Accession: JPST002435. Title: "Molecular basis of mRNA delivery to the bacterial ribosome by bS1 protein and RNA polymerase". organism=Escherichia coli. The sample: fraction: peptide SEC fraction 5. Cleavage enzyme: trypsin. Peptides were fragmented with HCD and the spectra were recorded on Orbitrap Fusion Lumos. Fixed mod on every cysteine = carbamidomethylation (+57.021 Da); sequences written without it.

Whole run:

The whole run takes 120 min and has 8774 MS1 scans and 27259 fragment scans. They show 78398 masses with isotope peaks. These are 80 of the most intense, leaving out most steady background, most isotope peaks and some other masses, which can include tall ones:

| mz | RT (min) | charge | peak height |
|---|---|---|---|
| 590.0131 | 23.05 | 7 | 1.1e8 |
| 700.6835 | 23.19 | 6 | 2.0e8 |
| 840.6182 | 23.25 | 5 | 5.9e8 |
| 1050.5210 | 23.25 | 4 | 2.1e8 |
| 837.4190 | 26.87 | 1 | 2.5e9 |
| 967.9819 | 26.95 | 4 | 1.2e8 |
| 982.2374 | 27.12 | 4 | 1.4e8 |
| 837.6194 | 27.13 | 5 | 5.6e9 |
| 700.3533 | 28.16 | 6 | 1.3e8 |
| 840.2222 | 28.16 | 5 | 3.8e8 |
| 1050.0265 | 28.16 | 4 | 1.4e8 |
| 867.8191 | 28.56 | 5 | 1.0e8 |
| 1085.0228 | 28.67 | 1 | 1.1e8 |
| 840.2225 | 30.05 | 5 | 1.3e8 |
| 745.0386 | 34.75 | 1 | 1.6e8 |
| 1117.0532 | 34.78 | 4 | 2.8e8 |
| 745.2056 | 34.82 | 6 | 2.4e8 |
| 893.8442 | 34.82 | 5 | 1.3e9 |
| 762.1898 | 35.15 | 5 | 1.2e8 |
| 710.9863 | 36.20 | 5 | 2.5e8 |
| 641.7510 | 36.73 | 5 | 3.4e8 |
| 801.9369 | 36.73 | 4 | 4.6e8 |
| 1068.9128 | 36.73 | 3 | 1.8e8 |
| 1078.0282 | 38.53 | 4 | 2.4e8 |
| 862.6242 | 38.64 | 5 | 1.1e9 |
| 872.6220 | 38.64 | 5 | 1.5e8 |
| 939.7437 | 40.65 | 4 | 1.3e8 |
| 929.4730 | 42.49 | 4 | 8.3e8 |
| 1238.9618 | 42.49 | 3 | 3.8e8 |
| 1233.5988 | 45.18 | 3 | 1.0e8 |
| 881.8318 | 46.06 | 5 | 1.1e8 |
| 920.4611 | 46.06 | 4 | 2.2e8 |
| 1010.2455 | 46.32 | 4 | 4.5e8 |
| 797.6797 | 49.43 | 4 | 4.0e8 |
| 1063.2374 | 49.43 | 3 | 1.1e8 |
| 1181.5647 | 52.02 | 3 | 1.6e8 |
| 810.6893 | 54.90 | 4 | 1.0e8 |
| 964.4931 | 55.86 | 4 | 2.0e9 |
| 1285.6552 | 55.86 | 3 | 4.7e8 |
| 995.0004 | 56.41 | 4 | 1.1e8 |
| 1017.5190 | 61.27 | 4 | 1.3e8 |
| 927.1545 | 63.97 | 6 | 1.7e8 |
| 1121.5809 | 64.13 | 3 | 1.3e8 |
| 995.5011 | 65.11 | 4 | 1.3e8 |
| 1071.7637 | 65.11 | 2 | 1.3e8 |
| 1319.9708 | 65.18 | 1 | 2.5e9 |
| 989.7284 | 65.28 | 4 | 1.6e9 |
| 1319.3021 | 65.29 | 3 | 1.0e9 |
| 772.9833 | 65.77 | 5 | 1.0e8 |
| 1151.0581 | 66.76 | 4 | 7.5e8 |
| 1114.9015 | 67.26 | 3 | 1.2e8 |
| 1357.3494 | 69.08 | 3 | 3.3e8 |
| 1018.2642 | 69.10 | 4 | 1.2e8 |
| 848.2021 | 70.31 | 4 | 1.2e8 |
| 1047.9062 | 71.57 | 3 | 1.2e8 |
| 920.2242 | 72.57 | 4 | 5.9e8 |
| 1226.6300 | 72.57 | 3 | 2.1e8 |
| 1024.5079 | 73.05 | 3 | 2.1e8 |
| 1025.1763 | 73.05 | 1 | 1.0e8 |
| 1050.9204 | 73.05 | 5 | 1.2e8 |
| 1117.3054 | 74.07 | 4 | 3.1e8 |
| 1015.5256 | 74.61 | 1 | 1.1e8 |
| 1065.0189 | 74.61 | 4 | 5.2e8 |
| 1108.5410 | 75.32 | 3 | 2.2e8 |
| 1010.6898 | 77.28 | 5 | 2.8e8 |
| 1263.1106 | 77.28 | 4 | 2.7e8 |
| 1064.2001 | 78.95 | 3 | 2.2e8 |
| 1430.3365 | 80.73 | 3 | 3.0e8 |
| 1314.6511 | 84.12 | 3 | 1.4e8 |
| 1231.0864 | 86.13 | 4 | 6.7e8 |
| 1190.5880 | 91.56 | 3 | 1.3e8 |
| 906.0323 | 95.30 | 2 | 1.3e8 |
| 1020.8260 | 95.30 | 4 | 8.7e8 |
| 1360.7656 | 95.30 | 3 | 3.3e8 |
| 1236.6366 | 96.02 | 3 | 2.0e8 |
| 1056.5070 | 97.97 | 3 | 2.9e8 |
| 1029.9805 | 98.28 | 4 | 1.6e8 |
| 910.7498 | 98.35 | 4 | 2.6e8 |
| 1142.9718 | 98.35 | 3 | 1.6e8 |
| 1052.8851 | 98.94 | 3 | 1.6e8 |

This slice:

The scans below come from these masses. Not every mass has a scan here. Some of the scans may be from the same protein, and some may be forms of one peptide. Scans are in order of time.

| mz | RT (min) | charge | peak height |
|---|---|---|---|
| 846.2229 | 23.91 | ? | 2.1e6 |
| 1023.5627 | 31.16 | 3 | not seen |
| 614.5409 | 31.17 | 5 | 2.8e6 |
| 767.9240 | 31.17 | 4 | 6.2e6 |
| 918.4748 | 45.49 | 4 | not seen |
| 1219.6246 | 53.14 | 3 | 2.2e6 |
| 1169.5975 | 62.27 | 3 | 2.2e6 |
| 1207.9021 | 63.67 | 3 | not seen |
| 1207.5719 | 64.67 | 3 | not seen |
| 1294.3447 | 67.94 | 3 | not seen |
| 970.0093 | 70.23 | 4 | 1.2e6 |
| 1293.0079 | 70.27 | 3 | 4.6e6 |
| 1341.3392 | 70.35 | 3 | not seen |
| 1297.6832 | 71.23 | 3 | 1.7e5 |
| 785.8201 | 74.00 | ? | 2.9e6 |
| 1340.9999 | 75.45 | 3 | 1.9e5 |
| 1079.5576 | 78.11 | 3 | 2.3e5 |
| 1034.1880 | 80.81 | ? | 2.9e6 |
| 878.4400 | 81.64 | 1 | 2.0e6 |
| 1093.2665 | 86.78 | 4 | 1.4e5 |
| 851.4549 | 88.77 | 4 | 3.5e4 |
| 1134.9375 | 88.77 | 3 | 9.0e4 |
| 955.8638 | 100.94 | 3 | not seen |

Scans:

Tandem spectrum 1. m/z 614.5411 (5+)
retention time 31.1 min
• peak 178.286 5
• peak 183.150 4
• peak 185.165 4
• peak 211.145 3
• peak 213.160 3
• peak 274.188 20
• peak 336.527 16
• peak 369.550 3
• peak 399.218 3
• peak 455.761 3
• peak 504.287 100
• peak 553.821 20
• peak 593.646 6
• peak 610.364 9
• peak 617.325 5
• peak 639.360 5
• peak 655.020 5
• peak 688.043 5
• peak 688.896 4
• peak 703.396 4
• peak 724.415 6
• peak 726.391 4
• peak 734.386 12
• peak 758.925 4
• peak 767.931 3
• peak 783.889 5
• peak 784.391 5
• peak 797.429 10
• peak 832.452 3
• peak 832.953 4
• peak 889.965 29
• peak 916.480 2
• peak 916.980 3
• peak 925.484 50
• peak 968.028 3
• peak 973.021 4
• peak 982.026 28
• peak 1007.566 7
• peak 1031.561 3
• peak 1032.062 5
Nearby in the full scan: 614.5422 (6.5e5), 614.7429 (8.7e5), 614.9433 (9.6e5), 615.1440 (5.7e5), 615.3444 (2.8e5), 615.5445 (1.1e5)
Plausible peptides:
- VLALAALHHHVDVASEDALVPLASHLDVR, 99%
Protein: Cytidylate kinase (cmk, P0A6I2)
Annotation: 274.188 = y_2; 639.360 = y_5; 726.391 = y_6; 797.429 = y_7; 399.218 = y_7++; 455.761 = y_8++; 1007.566 = y_9; 504.287 = y_9++; 336.527 = y_9+++; 553.821 = y_10++; 369.550 = y_10+++; 610.364 = y_11++; 703.396 = y_13++; 213.160 = b_2; 688.896 = b_13++; 724.415 = b_14++; 767.931 = b_15++; 832.452 = b_16++; 889.965 = b_17++; 593.646 = b_17+++; 925.484 = b_18++; 617.325 = b_18+++; 982.026 = b_19++; 655.020 = b_19+++; 1031.561 = b_20++; 688.043 = b_20+++; 758.925 = b_15-H2O++; 916.480 = b_18-H2O++; 973.021 = b_19-H2O++; 185.165 = a_2; 183.150 = int PL-CO; 211.145 = int PL; 832.953 = b_16++ isotope; 916.980 = b_18-H2O++ isotope; 1032.062 = b_20++ isotope

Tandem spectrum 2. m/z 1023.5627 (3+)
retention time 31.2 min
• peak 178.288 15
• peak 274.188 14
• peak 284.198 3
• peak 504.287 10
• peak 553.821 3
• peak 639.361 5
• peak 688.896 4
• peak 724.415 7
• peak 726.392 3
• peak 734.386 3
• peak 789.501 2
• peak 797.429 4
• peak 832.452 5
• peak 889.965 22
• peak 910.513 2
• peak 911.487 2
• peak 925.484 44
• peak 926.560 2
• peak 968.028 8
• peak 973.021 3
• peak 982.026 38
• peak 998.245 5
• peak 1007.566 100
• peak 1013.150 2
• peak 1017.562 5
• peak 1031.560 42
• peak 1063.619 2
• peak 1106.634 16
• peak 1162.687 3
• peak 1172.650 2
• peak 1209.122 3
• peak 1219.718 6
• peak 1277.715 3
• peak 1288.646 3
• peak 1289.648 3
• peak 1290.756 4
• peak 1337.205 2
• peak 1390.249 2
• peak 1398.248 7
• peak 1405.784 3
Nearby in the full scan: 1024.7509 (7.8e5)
Same neutral mass as scan 1, at another charge and at about the same time. The peaks in common include that scan's b_20++, y_2, y_5, y_6, y_7, y_9, y_9++ and y_10++.
Plausible peptides:
- VLALAALHHHVDVASEDALVPLASHLDVR, 99%
Protein: Cytidylate kinase (cmk, P0A6I2)
Annotation: 274.188 = y_2; 639.361 = y_5; 726.392 = y_6; 797.429 = y_7; 910.513 = y_8; 1007.566 = y_9; 504.287 = y_9++; 1106.634 = y_10; 553.821 = y_10++; 1219.718 = y_11; 1290.756 = y_12; 1405.784 = y_13; 1209.122 = y_22++; 284.198 = b_3; 789.501 = b_8; 926.560 = b_9; 1063.619 = b_10; 1162.687 = b_11; 1277.715 = b_12; 688.896 = b_13++; 724.415 = b_14++; 832.452 = b_16++; 889.965 = b_17++; 925.484 = b_18++; 982.026 = b_19++; 1031.560 = b_20++; 1398.248 = b_27++; 973.021 = b_19-H2O++; 1017.562 = p-H2O+++

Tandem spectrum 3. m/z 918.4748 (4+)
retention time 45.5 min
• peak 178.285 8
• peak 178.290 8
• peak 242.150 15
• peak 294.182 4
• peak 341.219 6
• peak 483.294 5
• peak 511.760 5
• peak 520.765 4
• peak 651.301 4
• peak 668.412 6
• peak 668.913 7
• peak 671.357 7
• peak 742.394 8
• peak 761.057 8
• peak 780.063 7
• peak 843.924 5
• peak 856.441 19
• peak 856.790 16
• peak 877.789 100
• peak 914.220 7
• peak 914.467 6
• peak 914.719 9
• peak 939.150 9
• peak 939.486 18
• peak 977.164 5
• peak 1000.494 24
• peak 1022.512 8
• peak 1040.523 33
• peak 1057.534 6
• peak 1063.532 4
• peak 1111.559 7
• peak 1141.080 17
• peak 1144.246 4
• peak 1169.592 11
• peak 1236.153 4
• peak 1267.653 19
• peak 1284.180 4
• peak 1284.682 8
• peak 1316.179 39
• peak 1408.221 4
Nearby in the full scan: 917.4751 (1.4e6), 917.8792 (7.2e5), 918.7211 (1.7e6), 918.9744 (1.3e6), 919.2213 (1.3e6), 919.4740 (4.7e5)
Plausible peptides:
- LQVAAGMANPSPPVGPALGQQGVNIM(+15.99)EFCK(+42.05)AFNAK, 30%
- something else, 70%
Protein: Large ribosomal subunit protein uL11 (rplK, P0A7J9), if the peptide is right
Annotation: 843.924 = y_14++; 1000.494 = y_17++; 1141.080 = y_20++; 761.057 = y_20+++; 1169.592 = y_21++; 780.063 = y_21+++; 1267.653 = y_23++; 1316.179 = y_24++; 877.789 = y_24+++; 1408.221 = y_26++; 939.150 = y_26+++; 977.164 = y_27+++; 1063.532 = y_30+++; 242.150 = b_2; 341.219 = b_3; 483.294 = b_5; 671.357 = b_7; 742.394 = b_8; 856.441 = b_9; 1040.523 = b_11; 1284.180 = y_24-CH4SO++; 1022.512 = b_11-H2O; 914.220 = p-NH3++++; 294.182 = int PPV; 914.467 = p-NH3++++ isotope; 914.719 = p-NH3++++ 2nd isotope; 939.486 = y_26+++ isotope; 1284.682 = y_24-CH4SO++ isotope

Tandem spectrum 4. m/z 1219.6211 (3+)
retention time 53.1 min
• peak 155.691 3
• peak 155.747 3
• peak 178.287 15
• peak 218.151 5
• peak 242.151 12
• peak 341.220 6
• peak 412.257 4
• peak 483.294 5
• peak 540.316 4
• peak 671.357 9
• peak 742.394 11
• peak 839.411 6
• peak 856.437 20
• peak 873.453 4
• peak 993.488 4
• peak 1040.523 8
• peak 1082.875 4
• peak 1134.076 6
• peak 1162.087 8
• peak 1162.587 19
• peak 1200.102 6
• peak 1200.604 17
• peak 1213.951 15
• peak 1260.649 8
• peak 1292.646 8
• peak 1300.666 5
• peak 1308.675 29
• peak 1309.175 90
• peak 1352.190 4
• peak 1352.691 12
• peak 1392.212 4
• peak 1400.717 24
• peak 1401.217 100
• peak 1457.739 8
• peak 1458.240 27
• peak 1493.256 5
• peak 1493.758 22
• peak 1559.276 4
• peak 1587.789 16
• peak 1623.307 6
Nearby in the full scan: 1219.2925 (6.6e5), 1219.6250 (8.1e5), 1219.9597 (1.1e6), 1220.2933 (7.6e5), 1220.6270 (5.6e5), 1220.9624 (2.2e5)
Plausible peptides:
- LQVAAGMANPSPPVGPALGQQGVNIM(+15.99)E(+14.02)FCK(+14.02)AFNAK, 30%
- something else, 70%
Protein: Large ribosomal subunit protein uL11 (rplK, P0A7J9), if the peptide is right
Annotation: 218.151 = y_2; 993.488 = y_17++; 1134.076 = y_20++; 1162.587 = y_21++; 1260.649 = y_23++; 1309.175 = y_24++; 1352.691 = y_25++; 1401.217 = y_26++; 1458.240 = y_27++; 1493.758 = y_28++; 1559.276 = y_29++; 1587.789 = y_30++; 1623.307 = y_31++; 242.151 = b_2; 341.220 = b_3; 412.257 = b_4; 483.294 = b_5; 540.316 = b_6; 671.357 = b_7; 742.394 = b_8; 856.437 = b_9; 1040.523 = b_11; 1300.666 = y_24-NH3++; 1392.212 = y_26-H2O++; 839.411 = b_9-NH3; 1213.951 = p-NH3+++

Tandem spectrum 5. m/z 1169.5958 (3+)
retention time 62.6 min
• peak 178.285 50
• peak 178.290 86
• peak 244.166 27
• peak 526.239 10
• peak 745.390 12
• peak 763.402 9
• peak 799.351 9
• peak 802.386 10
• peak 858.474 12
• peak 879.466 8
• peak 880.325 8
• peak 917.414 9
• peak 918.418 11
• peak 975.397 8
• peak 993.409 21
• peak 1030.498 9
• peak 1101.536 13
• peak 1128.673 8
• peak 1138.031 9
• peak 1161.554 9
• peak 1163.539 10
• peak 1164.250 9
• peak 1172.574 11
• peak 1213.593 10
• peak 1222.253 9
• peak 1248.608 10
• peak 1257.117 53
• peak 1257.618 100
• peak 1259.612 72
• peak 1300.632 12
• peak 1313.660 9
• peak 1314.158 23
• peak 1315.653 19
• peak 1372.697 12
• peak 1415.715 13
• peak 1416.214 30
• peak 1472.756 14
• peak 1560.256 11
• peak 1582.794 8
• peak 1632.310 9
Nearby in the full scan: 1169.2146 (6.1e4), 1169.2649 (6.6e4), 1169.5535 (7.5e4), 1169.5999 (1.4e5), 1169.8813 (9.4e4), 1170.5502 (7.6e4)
Plausible peptides:
- LAGTGYLSILPVDQGVEHSAGASFAAN(+0.98)PLYFDPK, 45%
- LAGTGYLSILPVDQ(+0.98)GVEHSAGASFAANPLYFDPK, 25%
- something else, 30%
Positional isomers that this scan does not fully resolve.
Protein: Fructose-bisphosphate aldolase class 1 (fbaB, P0A991), if the peptide is right
Annotation under the best match: 244.166 = y_2; 879.466 = y_7; 1161.554 = y_22++; 1259.612 = y_24++; 1372.697 = y_26++; 1416.214 = y_27++; 1472.756 = y_28++; 1582.794 = y_30++; 763.402 = b_8; 1632.310 = b_32++; 745.390 = b_8-H2O; 858.474 = b_9-H2O; 1248.608 = b_26-NH3++

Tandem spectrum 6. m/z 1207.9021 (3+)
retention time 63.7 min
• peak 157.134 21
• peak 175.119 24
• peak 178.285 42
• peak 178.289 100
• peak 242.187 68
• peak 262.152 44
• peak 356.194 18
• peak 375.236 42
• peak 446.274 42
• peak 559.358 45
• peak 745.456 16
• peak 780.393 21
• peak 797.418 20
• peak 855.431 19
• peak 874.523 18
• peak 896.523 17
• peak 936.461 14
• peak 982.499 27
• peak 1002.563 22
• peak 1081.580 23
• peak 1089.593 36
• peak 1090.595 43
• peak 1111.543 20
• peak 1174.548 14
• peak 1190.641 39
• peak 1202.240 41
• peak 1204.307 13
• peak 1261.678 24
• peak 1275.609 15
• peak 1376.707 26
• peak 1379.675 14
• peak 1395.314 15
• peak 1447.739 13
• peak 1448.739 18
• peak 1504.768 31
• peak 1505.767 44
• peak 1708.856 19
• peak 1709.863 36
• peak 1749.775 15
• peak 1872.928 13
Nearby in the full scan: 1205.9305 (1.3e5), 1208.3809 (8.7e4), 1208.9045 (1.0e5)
Plausible peptides:
- AANVAQEINAEYGESMAYGFGADATSEQSVLALSR with an M+1 precursor, 90%
Protein: Sorbitol-6-phosphate 2-dehydrogenase (srlD, P05707)
Annotation: 175.119 = y_1; 262.152 = y_2; 375.236 = y_3; 446.274 = y_4; 559.358 = y_5; 745.456 = y_7; 1002.563 = y_9; 1089.593 = y_10; 1190.641 = y_11; 1261.678 = y_12; 1376.707 = y_13; 1447.739 = y_14; 1504.768 = y_15; 1708.856 = y_17; 936.461 = y_18++; 356.194 = b_4; 797.418 = b_8; 982.499 = b_10; 1111.543 = b_11; 1749.775 = b_17; 780.393 = b_8-NH3; 1090.595 = y_10 isotope; 1448.739 = y_14 isotope; 1505.767 = y_15 isotope; 1709.863 = y_17 isotope

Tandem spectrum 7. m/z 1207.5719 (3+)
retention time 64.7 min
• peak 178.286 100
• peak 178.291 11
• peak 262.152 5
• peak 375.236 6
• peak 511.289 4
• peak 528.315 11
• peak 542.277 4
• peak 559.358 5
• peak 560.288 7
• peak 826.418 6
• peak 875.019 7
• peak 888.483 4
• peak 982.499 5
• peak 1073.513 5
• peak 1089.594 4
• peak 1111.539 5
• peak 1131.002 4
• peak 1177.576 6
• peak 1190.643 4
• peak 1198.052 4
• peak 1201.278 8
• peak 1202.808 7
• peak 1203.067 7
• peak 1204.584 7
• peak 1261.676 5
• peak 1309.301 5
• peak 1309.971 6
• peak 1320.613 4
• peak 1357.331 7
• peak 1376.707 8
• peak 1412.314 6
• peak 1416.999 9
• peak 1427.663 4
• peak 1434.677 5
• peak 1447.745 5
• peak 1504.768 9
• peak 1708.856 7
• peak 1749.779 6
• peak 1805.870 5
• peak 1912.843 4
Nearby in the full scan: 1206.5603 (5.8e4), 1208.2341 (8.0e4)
Plausible peptides:
- AANVAQEINAEYGESMAYGFGADATSEQSVLALSR, 90%
Protein: Sorbitol-6-phosphate 2-dehydrogenase (srlD, P05707)
Annotation: 262.152 = y_2; 375.236 = y_3; 559.358 = y_5; 1089.594 = y_10; 1190.643 = y_11; 1261.676 = y_12; 1376.707 = y_13; 1447.745 = y_14; 1504.768 = y_15; 826.418 = y_16++; 1708.856 = y_17; 982.499 = b_10; 1111.539 = b_11; 1749.779 = b_17; 1912.843 = b_18

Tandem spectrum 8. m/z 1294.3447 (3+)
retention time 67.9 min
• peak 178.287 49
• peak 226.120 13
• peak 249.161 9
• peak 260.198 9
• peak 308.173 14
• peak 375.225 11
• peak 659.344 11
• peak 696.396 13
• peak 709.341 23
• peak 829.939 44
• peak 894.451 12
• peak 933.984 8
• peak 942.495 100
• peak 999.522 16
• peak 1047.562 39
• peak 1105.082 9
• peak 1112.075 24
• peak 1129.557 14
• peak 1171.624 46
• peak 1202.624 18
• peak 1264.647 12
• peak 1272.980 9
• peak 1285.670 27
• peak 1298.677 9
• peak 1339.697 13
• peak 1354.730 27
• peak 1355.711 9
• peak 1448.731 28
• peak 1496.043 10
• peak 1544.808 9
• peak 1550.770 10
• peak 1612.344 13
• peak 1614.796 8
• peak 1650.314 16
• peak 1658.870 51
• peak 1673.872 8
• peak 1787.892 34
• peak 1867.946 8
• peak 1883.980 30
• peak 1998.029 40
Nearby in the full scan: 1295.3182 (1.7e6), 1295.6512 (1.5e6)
Plausible peptides:
- YIGPEVPKEDLIW(+3.99)QDPLPQPIYNPTEQDIIDLK, 40%
- something else, 60%
Protein: Catalase-peroxidase 1 (katG1, Q7A978) (or a close relative), if the peptide is right
Annotation: 260.198 = y_2; 375.225 = y_3; 1171.624 = y_10; 1285.670 = y_11; 1448.731 = y_12; 1658.870 = y_14; 829.939 = y_14++; 1883.980 = y_16; 942.495 = y_16++; 1047.562 = y_18++; 1105.082 = y_19++; 659.344 = b_6; 1354.730 = b_12; 1544.808 = b_13; 1787.892 = b_15; 894.451 = b_15++; 1998.029 = b_17; 999.522 = b_17++; 1112.075 = b_19++; 1298.677 = b_22++; 1867.946 = b_32++; 249.161 = a_2; 226.120 = int PQ; 696.396 = int PKEDLI

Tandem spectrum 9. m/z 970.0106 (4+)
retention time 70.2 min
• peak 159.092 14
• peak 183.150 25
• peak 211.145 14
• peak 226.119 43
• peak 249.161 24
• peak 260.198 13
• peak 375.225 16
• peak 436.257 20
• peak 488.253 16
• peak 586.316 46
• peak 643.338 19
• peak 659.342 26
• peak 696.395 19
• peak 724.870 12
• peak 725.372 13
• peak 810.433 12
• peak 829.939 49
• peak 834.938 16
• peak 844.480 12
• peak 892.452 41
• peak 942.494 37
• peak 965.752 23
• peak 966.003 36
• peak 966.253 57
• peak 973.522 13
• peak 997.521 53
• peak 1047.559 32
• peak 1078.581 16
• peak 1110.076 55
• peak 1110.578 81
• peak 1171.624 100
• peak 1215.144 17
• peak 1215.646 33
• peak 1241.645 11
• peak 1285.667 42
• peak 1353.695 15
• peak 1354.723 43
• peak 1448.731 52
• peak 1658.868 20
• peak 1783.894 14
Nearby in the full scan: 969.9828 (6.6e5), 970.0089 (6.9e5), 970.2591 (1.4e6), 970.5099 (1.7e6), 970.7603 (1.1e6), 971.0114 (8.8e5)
Plausible peptides:
- YIGPEVPKEDLIWQDPLPQPIYNPTEQDIIDLK, 90%
Protein: Catalase-peroxidase 1 (katG1, Q7A978) (or a close relative)
Annotation: 260.198 = y_2; 375.225 = y_3; 844.480 = y_7; 973.522 = y_8; 1171.624 = y_10; 586.316 = y_10++; 1285.667 = y_11; 643.338 = y_11++; 1448.731 = y_12; 724.870 = y_12++; 1658.868 = y_14; 829.939 = y_14++; 942.494 = y_16++; 1047.559 = y_18++; 659.342 = b_6; 1241.645 = b_11; 1354.723 = b_12; 834.938 = b_14++; 1783.894 = b_15; 892.452 = b_15++; 997.521 = b_17++; 1110.076 = b_19++; 1215.144 = b_21++; 1353.695 = b_23++; 249.161 = a_2; 965.752 = p-NH3++++; 183.150 = int PL-CO; 211.145 = int PL; 226.119 = int PQ; 436.257 = int PLPQ; 488.253 = int PIYN; 696.395 = int PKEDLI; 159.092 = immonium W; 725.372 = y_12++ isotope; 966.003 = p-NH3++++ isotope; 966.253 = p-NH3++++ 2nd isotope; 1110.578 = b_19++ isotope; 1215.646 = b_21++ isotope

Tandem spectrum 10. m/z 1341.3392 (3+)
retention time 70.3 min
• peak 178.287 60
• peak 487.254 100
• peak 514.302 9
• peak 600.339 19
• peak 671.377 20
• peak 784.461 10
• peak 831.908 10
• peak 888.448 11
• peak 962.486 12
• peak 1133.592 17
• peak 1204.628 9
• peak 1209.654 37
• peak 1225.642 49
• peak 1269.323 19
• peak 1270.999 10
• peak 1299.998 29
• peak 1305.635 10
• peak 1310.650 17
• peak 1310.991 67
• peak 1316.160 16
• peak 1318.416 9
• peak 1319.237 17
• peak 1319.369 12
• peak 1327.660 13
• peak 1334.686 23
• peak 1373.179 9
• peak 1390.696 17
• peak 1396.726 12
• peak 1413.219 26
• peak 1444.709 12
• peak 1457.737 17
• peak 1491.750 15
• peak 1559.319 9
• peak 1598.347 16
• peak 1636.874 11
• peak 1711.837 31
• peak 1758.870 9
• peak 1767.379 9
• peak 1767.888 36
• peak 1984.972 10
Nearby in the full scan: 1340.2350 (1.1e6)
Plausible peptides:
- QAVEGMKPFFGVQAGDLFIATTGYTGEAGYEIALPNEK with an M+2 precursor, 90%
Protein: Aminomethyltransferase (gcvT, P27248)
Annotation: 487.254 = y_4; 600.339 = y_5; 671.377 = y_6; 784.461 = y_7; 1133.592 = y_10; 1204.628 = y_11; 1390.696 = y_13; 1491.750 = y_14; 1711.837 = y_16; 1984.972 = y_19; 831.908 = b_16++; 888.448 = b_17++; 1767.379 = b_34++; 1758.870 = b_17-NH3; 1767.888 = b_34++ isotope

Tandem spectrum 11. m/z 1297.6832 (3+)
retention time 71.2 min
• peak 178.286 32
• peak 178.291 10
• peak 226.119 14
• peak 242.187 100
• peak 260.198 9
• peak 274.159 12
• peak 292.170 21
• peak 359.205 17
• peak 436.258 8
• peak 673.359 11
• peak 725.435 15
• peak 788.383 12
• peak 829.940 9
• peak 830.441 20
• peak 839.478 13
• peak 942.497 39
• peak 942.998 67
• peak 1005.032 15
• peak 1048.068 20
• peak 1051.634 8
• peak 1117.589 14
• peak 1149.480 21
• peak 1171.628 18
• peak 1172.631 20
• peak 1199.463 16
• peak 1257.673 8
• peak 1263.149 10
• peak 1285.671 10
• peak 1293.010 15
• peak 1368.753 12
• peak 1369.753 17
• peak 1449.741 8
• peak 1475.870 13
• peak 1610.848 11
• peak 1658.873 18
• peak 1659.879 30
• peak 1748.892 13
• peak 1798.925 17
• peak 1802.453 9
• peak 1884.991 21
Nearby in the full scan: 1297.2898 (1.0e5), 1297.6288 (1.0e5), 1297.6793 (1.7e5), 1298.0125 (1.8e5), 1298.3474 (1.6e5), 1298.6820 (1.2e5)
Plausible peptides:
- YIGPE(+14.02)VPKEDLIWQDPLPQPIYNPTEQDIIDLK, 35%
- something else, 65%
Protein: Catalase-peroxidase 1 (katG1, Q7A978) (or a close relative), if the peptide is right
Annotation: 260.198 = y_2; 1171.628 = y_10; 1285.671 = y_11; 1658.873 = y_14; 829.940 = y_14++; 942.497 = y_16++; 673.359 = b_6; 1368.753 = b_12; 242.187 = y_2-H2O; 942.998 = y_16++ isotope; 1172.631 = y_10 isotope; 1369.753 = b_12 isotope; 1659.879 = y_14 isotope

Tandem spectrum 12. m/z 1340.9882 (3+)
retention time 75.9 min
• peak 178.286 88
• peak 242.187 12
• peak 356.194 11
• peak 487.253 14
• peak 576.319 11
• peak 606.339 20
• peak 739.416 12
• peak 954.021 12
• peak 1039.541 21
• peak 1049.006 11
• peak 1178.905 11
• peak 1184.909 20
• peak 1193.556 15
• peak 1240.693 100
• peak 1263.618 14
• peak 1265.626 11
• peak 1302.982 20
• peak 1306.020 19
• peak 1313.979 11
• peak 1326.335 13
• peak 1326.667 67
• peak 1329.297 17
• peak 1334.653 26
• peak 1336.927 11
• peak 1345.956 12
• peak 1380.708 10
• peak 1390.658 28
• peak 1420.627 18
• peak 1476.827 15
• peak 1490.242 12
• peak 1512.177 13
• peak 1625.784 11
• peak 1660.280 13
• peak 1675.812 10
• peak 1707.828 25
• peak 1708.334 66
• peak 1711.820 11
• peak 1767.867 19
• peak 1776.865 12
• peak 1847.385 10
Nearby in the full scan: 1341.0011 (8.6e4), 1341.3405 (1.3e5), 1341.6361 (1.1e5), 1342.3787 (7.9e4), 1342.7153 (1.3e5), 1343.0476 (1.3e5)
Plausible peptides:
- Q(+0.98)AVEGMKPFFGVQAGDLFIATTGYTGEAGYEIALPNEK, 25%
- QAVEGMKPFFGVQ(+0.98)AGDLFIATTGYTGEAGYEIALPNEK, 20%
- something else, 55%
Positional isomers that this scan does not fully resolve.
Protein: Aminomethyltransferase (gcvT, P27248), if the peptide is right
Annotation under the best match: 487.253 = y_4; 1711.820 = y_16; 1193.556 = b_11; 1776.865 = b_17; 1265.626 = b_24++; 1675.812 = b_32++; 1767.867 = b_34++

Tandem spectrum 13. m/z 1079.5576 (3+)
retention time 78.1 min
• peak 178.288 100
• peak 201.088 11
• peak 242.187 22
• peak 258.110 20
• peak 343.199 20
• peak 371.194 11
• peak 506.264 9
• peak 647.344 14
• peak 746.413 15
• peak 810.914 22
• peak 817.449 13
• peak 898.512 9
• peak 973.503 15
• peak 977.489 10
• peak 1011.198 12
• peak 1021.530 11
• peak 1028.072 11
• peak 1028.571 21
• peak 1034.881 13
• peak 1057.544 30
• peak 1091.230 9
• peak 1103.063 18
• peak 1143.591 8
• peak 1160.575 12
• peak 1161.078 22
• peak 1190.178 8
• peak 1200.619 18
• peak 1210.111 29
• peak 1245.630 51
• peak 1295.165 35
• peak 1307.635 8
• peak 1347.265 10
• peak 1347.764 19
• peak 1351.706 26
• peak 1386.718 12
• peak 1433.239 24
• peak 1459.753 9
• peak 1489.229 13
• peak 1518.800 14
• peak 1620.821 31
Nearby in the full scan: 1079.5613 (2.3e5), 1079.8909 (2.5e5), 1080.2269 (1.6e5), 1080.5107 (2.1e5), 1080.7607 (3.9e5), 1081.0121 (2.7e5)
Plausible peptides:
- AEGLYLVAVDYPDRYDLPKPPMGPLFLAD with an M+1 precursor, 90%
Protein: tRNA pseudouridine synthase A (truA, P65845)
Annotation: 1057.544 = y_10; 1021.530 = y_18++; 1103.063 = y_19++; 1160.575 = y_20++; 1210.111 = y_21++; 1245.630 = y_22++; 1295.165 = y_23++; 1351.706 = y_24++; 1433.239 = y_25++; 201.088 = b_2; 258.110 = b_3; 371.194 = b_4; 647.344 = b_6; 746.413 = b_7; 817.449 = b_8; 977.489 = b_17++; 1459.753 = b_26++; 898.512 = b_9-H2O; 343.199 = a_4; 1161.078 = y_20++ isotope

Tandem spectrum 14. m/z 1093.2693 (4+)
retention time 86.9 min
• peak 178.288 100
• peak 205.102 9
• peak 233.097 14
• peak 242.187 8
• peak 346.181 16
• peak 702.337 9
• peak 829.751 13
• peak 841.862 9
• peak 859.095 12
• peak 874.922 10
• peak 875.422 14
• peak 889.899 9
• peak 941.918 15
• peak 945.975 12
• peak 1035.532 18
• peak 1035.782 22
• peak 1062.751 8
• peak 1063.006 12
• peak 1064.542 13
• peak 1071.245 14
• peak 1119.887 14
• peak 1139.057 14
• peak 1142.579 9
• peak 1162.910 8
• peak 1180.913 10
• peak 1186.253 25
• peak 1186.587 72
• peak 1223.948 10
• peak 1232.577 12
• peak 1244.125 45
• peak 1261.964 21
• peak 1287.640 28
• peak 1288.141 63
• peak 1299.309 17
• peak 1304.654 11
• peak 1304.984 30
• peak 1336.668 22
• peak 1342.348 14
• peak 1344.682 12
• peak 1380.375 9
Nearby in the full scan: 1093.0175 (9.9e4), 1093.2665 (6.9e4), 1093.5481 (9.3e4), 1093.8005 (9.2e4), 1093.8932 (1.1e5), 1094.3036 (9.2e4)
Plausible peptides:
- LEAGMNLYGQEMDETISPLAANMGWTIAWEPADRDFIGR with an M+1 precursor, 55%
- something else, 45%
Protein: Aminomethyltransferase (gcvT, P27248), if the peptide is right
Annotation: 1139.057 = y_20++; 1244.125 = y_22++; 829.751 = y_22+++; 1287.640 = y_23++; 1186.587 = y_21-H2O++; 1288.141 = y_23++ isotope

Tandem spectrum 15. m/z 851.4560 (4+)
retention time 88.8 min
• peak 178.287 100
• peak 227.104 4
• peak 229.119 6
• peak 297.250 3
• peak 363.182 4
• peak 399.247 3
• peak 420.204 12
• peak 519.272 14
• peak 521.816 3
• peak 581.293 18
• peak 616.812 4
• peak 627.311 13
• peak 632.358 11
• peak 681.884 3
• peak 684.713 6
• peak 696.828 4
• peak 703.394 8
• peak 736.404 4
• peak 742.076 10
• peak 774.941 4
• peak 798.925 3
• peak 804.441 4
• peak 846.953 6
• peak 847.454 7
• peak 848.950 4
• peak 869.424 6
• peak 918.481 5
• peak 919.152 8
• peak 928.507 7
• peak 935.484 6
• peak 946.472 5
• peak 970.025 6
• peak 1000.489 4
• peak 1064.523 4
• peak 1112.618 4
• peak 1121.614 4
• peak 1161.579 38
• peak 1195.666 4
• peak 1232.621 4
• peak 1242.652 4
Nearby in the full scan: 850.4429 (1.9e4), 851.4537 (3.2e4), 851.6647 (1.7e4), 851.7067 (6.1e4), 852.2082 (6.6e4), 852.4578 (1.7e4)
Plausible peptides:
- LDVSTTESLLIDKAQQLTLTAPEMTALVGGMR, 90%
Protein: Catalase-peroxidase 1 (katG1, Q7A978) (or a close relative)
Annotation: 363.182 = y_3; 420.204 = y_4; 519.272 = y_5; 632.358 = y_6; 703.394 = y_7; 804.441 = y_8; 935.484 = y_9; 1064.523 = y_10; 1161.579 = y_11; 581.293 = y_11++; 1232.621 = y_12; 616.812 = y_12++; 229.119 = b_2; 946.472 = b_9; 928.507 = b_17++; 1121.614 = b_21++; 798.925 = b_15-H2O++; 970.025 = b_18-H2O++; 1112.618 = b_21-H2O++; 918.481 = a_9; 846.953 = p-H2O++++; 227.104 = int PE

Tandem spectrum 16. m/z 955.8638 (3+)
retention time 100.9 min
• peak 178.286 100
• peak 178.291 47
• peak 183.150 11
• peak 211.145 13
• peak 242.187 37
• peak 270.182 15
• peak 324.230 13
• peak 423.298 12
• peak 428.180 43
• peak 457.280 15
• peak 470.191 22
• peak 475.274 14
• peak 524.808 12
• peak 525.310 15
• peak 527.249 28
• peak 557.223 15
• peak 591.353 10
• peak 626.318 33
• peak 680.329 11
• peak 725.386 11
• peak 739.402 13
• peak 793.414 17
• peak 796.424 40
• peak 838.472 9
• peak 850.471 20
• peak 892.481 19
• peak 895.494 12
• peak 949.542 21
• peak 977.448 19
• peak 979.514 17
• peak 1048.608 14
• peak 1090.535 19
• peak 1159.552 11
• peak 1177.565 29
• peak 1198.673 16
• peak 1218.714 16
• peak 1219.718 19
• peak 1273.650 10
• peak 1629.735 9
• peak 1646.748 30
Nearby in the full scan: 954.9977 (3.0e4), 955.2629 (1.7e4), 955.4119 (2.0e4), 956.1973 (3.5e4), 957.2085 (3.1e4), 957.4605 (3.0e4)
Plausible peptides:
- (-17.03)-QPVAVIVTSGTAVANLYPALIEAGLTGEK, 55%
- something else, 45%
Protein: 2-succinyl-5-enolpyruvyl-6-hydroxy-3-cyclohexene-1-carboxylate synthase (menD, Q8XDX8), if the peptide is right
Annotation: 1198.673 = y_12; 591.353 = b_6

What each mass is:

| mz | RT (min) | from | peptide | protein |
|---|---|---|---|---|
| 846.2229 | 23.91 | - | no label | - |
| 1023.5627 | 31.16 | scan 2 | VLALAALHHHVDVASEDALVPLASHLDVR | cmk |
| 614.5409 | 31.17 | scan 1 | VLALAALHHHVDVASEDALVPLASHLDVR | cmk |
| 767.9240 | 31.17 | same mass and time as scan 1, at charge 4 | VLALAALHHHVDVASEDALVPLASHLDVR | cmk |
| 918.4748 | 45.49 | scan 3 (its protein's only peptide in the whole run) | LQVAAGMANPSPPVGPALGQQGVNIM(+15.99)EFCK(+42.05)AFNAK (only a guess) | rplK, if the peptide is right (rests on one peptide) |
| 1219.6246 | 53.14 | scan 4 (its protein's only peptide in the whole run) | LQVAAGMANPSPPVGPALGQQGVNIM(+15.99)E(+14.02)FCK(+14.02)AFNAK (only a guess) | rplK, if the peptide is right (rests on one peptide) |
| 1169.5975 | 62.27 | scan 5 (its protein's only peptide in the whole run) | LAGTGYLSILPVDQGVEHSAGASFAAN(+0.98)PLYFDPK (only a guess) | fbaB, if the peptide is right (rests on one peptide) |
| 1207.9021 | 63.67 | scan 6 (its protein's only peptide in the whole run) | AANVAQEINAEYGESMAYGFGADATSEQSVLALSR with an M+1 precursor | srlD (rests on one peptide) |
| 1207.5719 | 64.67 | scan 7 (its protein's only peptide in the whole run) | AANVAQEINAEYGESMAYGFGADATSEQSVLALSR | srlD (rests on one peptide) |
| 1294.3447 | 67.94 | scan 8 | YIGPEVPKEDLIW(+3.99)QDPLPQPIYNPTEQDIIDLK (only a guess) | katG1 (or a close relative), if the peptide is right |
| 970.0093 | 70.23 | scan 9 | YIGPEVPKEDLIWQDPLPQPIYNPTEQDIIDLK | katG1 (or a close relative) |
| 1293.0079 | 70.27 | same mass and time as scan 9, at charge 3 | YIGPEVPKEDLIWQDPLPQPIYNPTEQDIIDLK | katG1 (or a close relative) |
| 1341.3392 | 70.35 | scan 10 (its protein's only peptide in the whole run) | QAVEGMKPFFGVQAGDLFIATTGYTGEAGYEIALPNEK with an M+2 precursor | gcvT (rests on one peptide) |
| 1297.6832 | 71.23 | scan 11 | YIGPE(+14.02)VPKEDLIWQDPLPQPIYNPTEQDIIDLK (only a guess) | katG1 (or a close relative), if the peptide is right |
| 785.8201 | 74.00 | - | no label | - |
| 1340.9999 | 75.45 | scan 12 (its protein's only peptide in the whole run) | Q(+0.98)AVEGMKPFFGVQAGDLFIATTGYTGEAGYEIALPNEK (only a guess) | gcvT, if the peptide is right (rests on one peptide) |
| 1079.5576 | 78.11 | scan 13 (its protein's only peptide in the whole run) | AEGLYLVAVDYPDRYDLPKPPMGPLFLAD with an M+1 precursor | truA (rests on one peptide) |
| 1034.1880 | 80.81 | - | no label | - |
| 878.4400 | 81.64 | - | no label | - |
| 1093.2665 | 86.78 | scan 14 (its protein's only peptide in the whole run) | LEAGMNLYGQEMDETISPLAANMGWTIAWEPADRDFIGR with an M+1 precursor (uncertain) | gcvT, if the peptide is right (rests on one peptide) |
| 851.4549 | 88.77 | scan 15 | LDVSTTESLLIDKAQQLTLTAPEMTALVGGMR | katG1 (or a close relative) |
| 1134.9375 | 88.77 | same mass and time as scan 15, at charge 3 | LDVSTTESLLIDKAQQLTLTAPEMTALVGGMR | katG1 (or a close relative) |
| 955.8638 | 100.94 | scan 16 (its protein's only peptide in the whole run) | (-17.03)-QPVAVIVTSGTAVANLYPALIEAGLTGEK (uncertain) | menD, if the peptide is right (rests on one peptide) |

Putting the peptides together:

- Scans 9 and 15: 2 peptides of Catalase-peroxidase 1 (katG1, Q7A978). These scans cover residues 422-454 and 586-617 of its 726 residues. Each could also come from a close relative. Scans 8 and 11 may belong here too.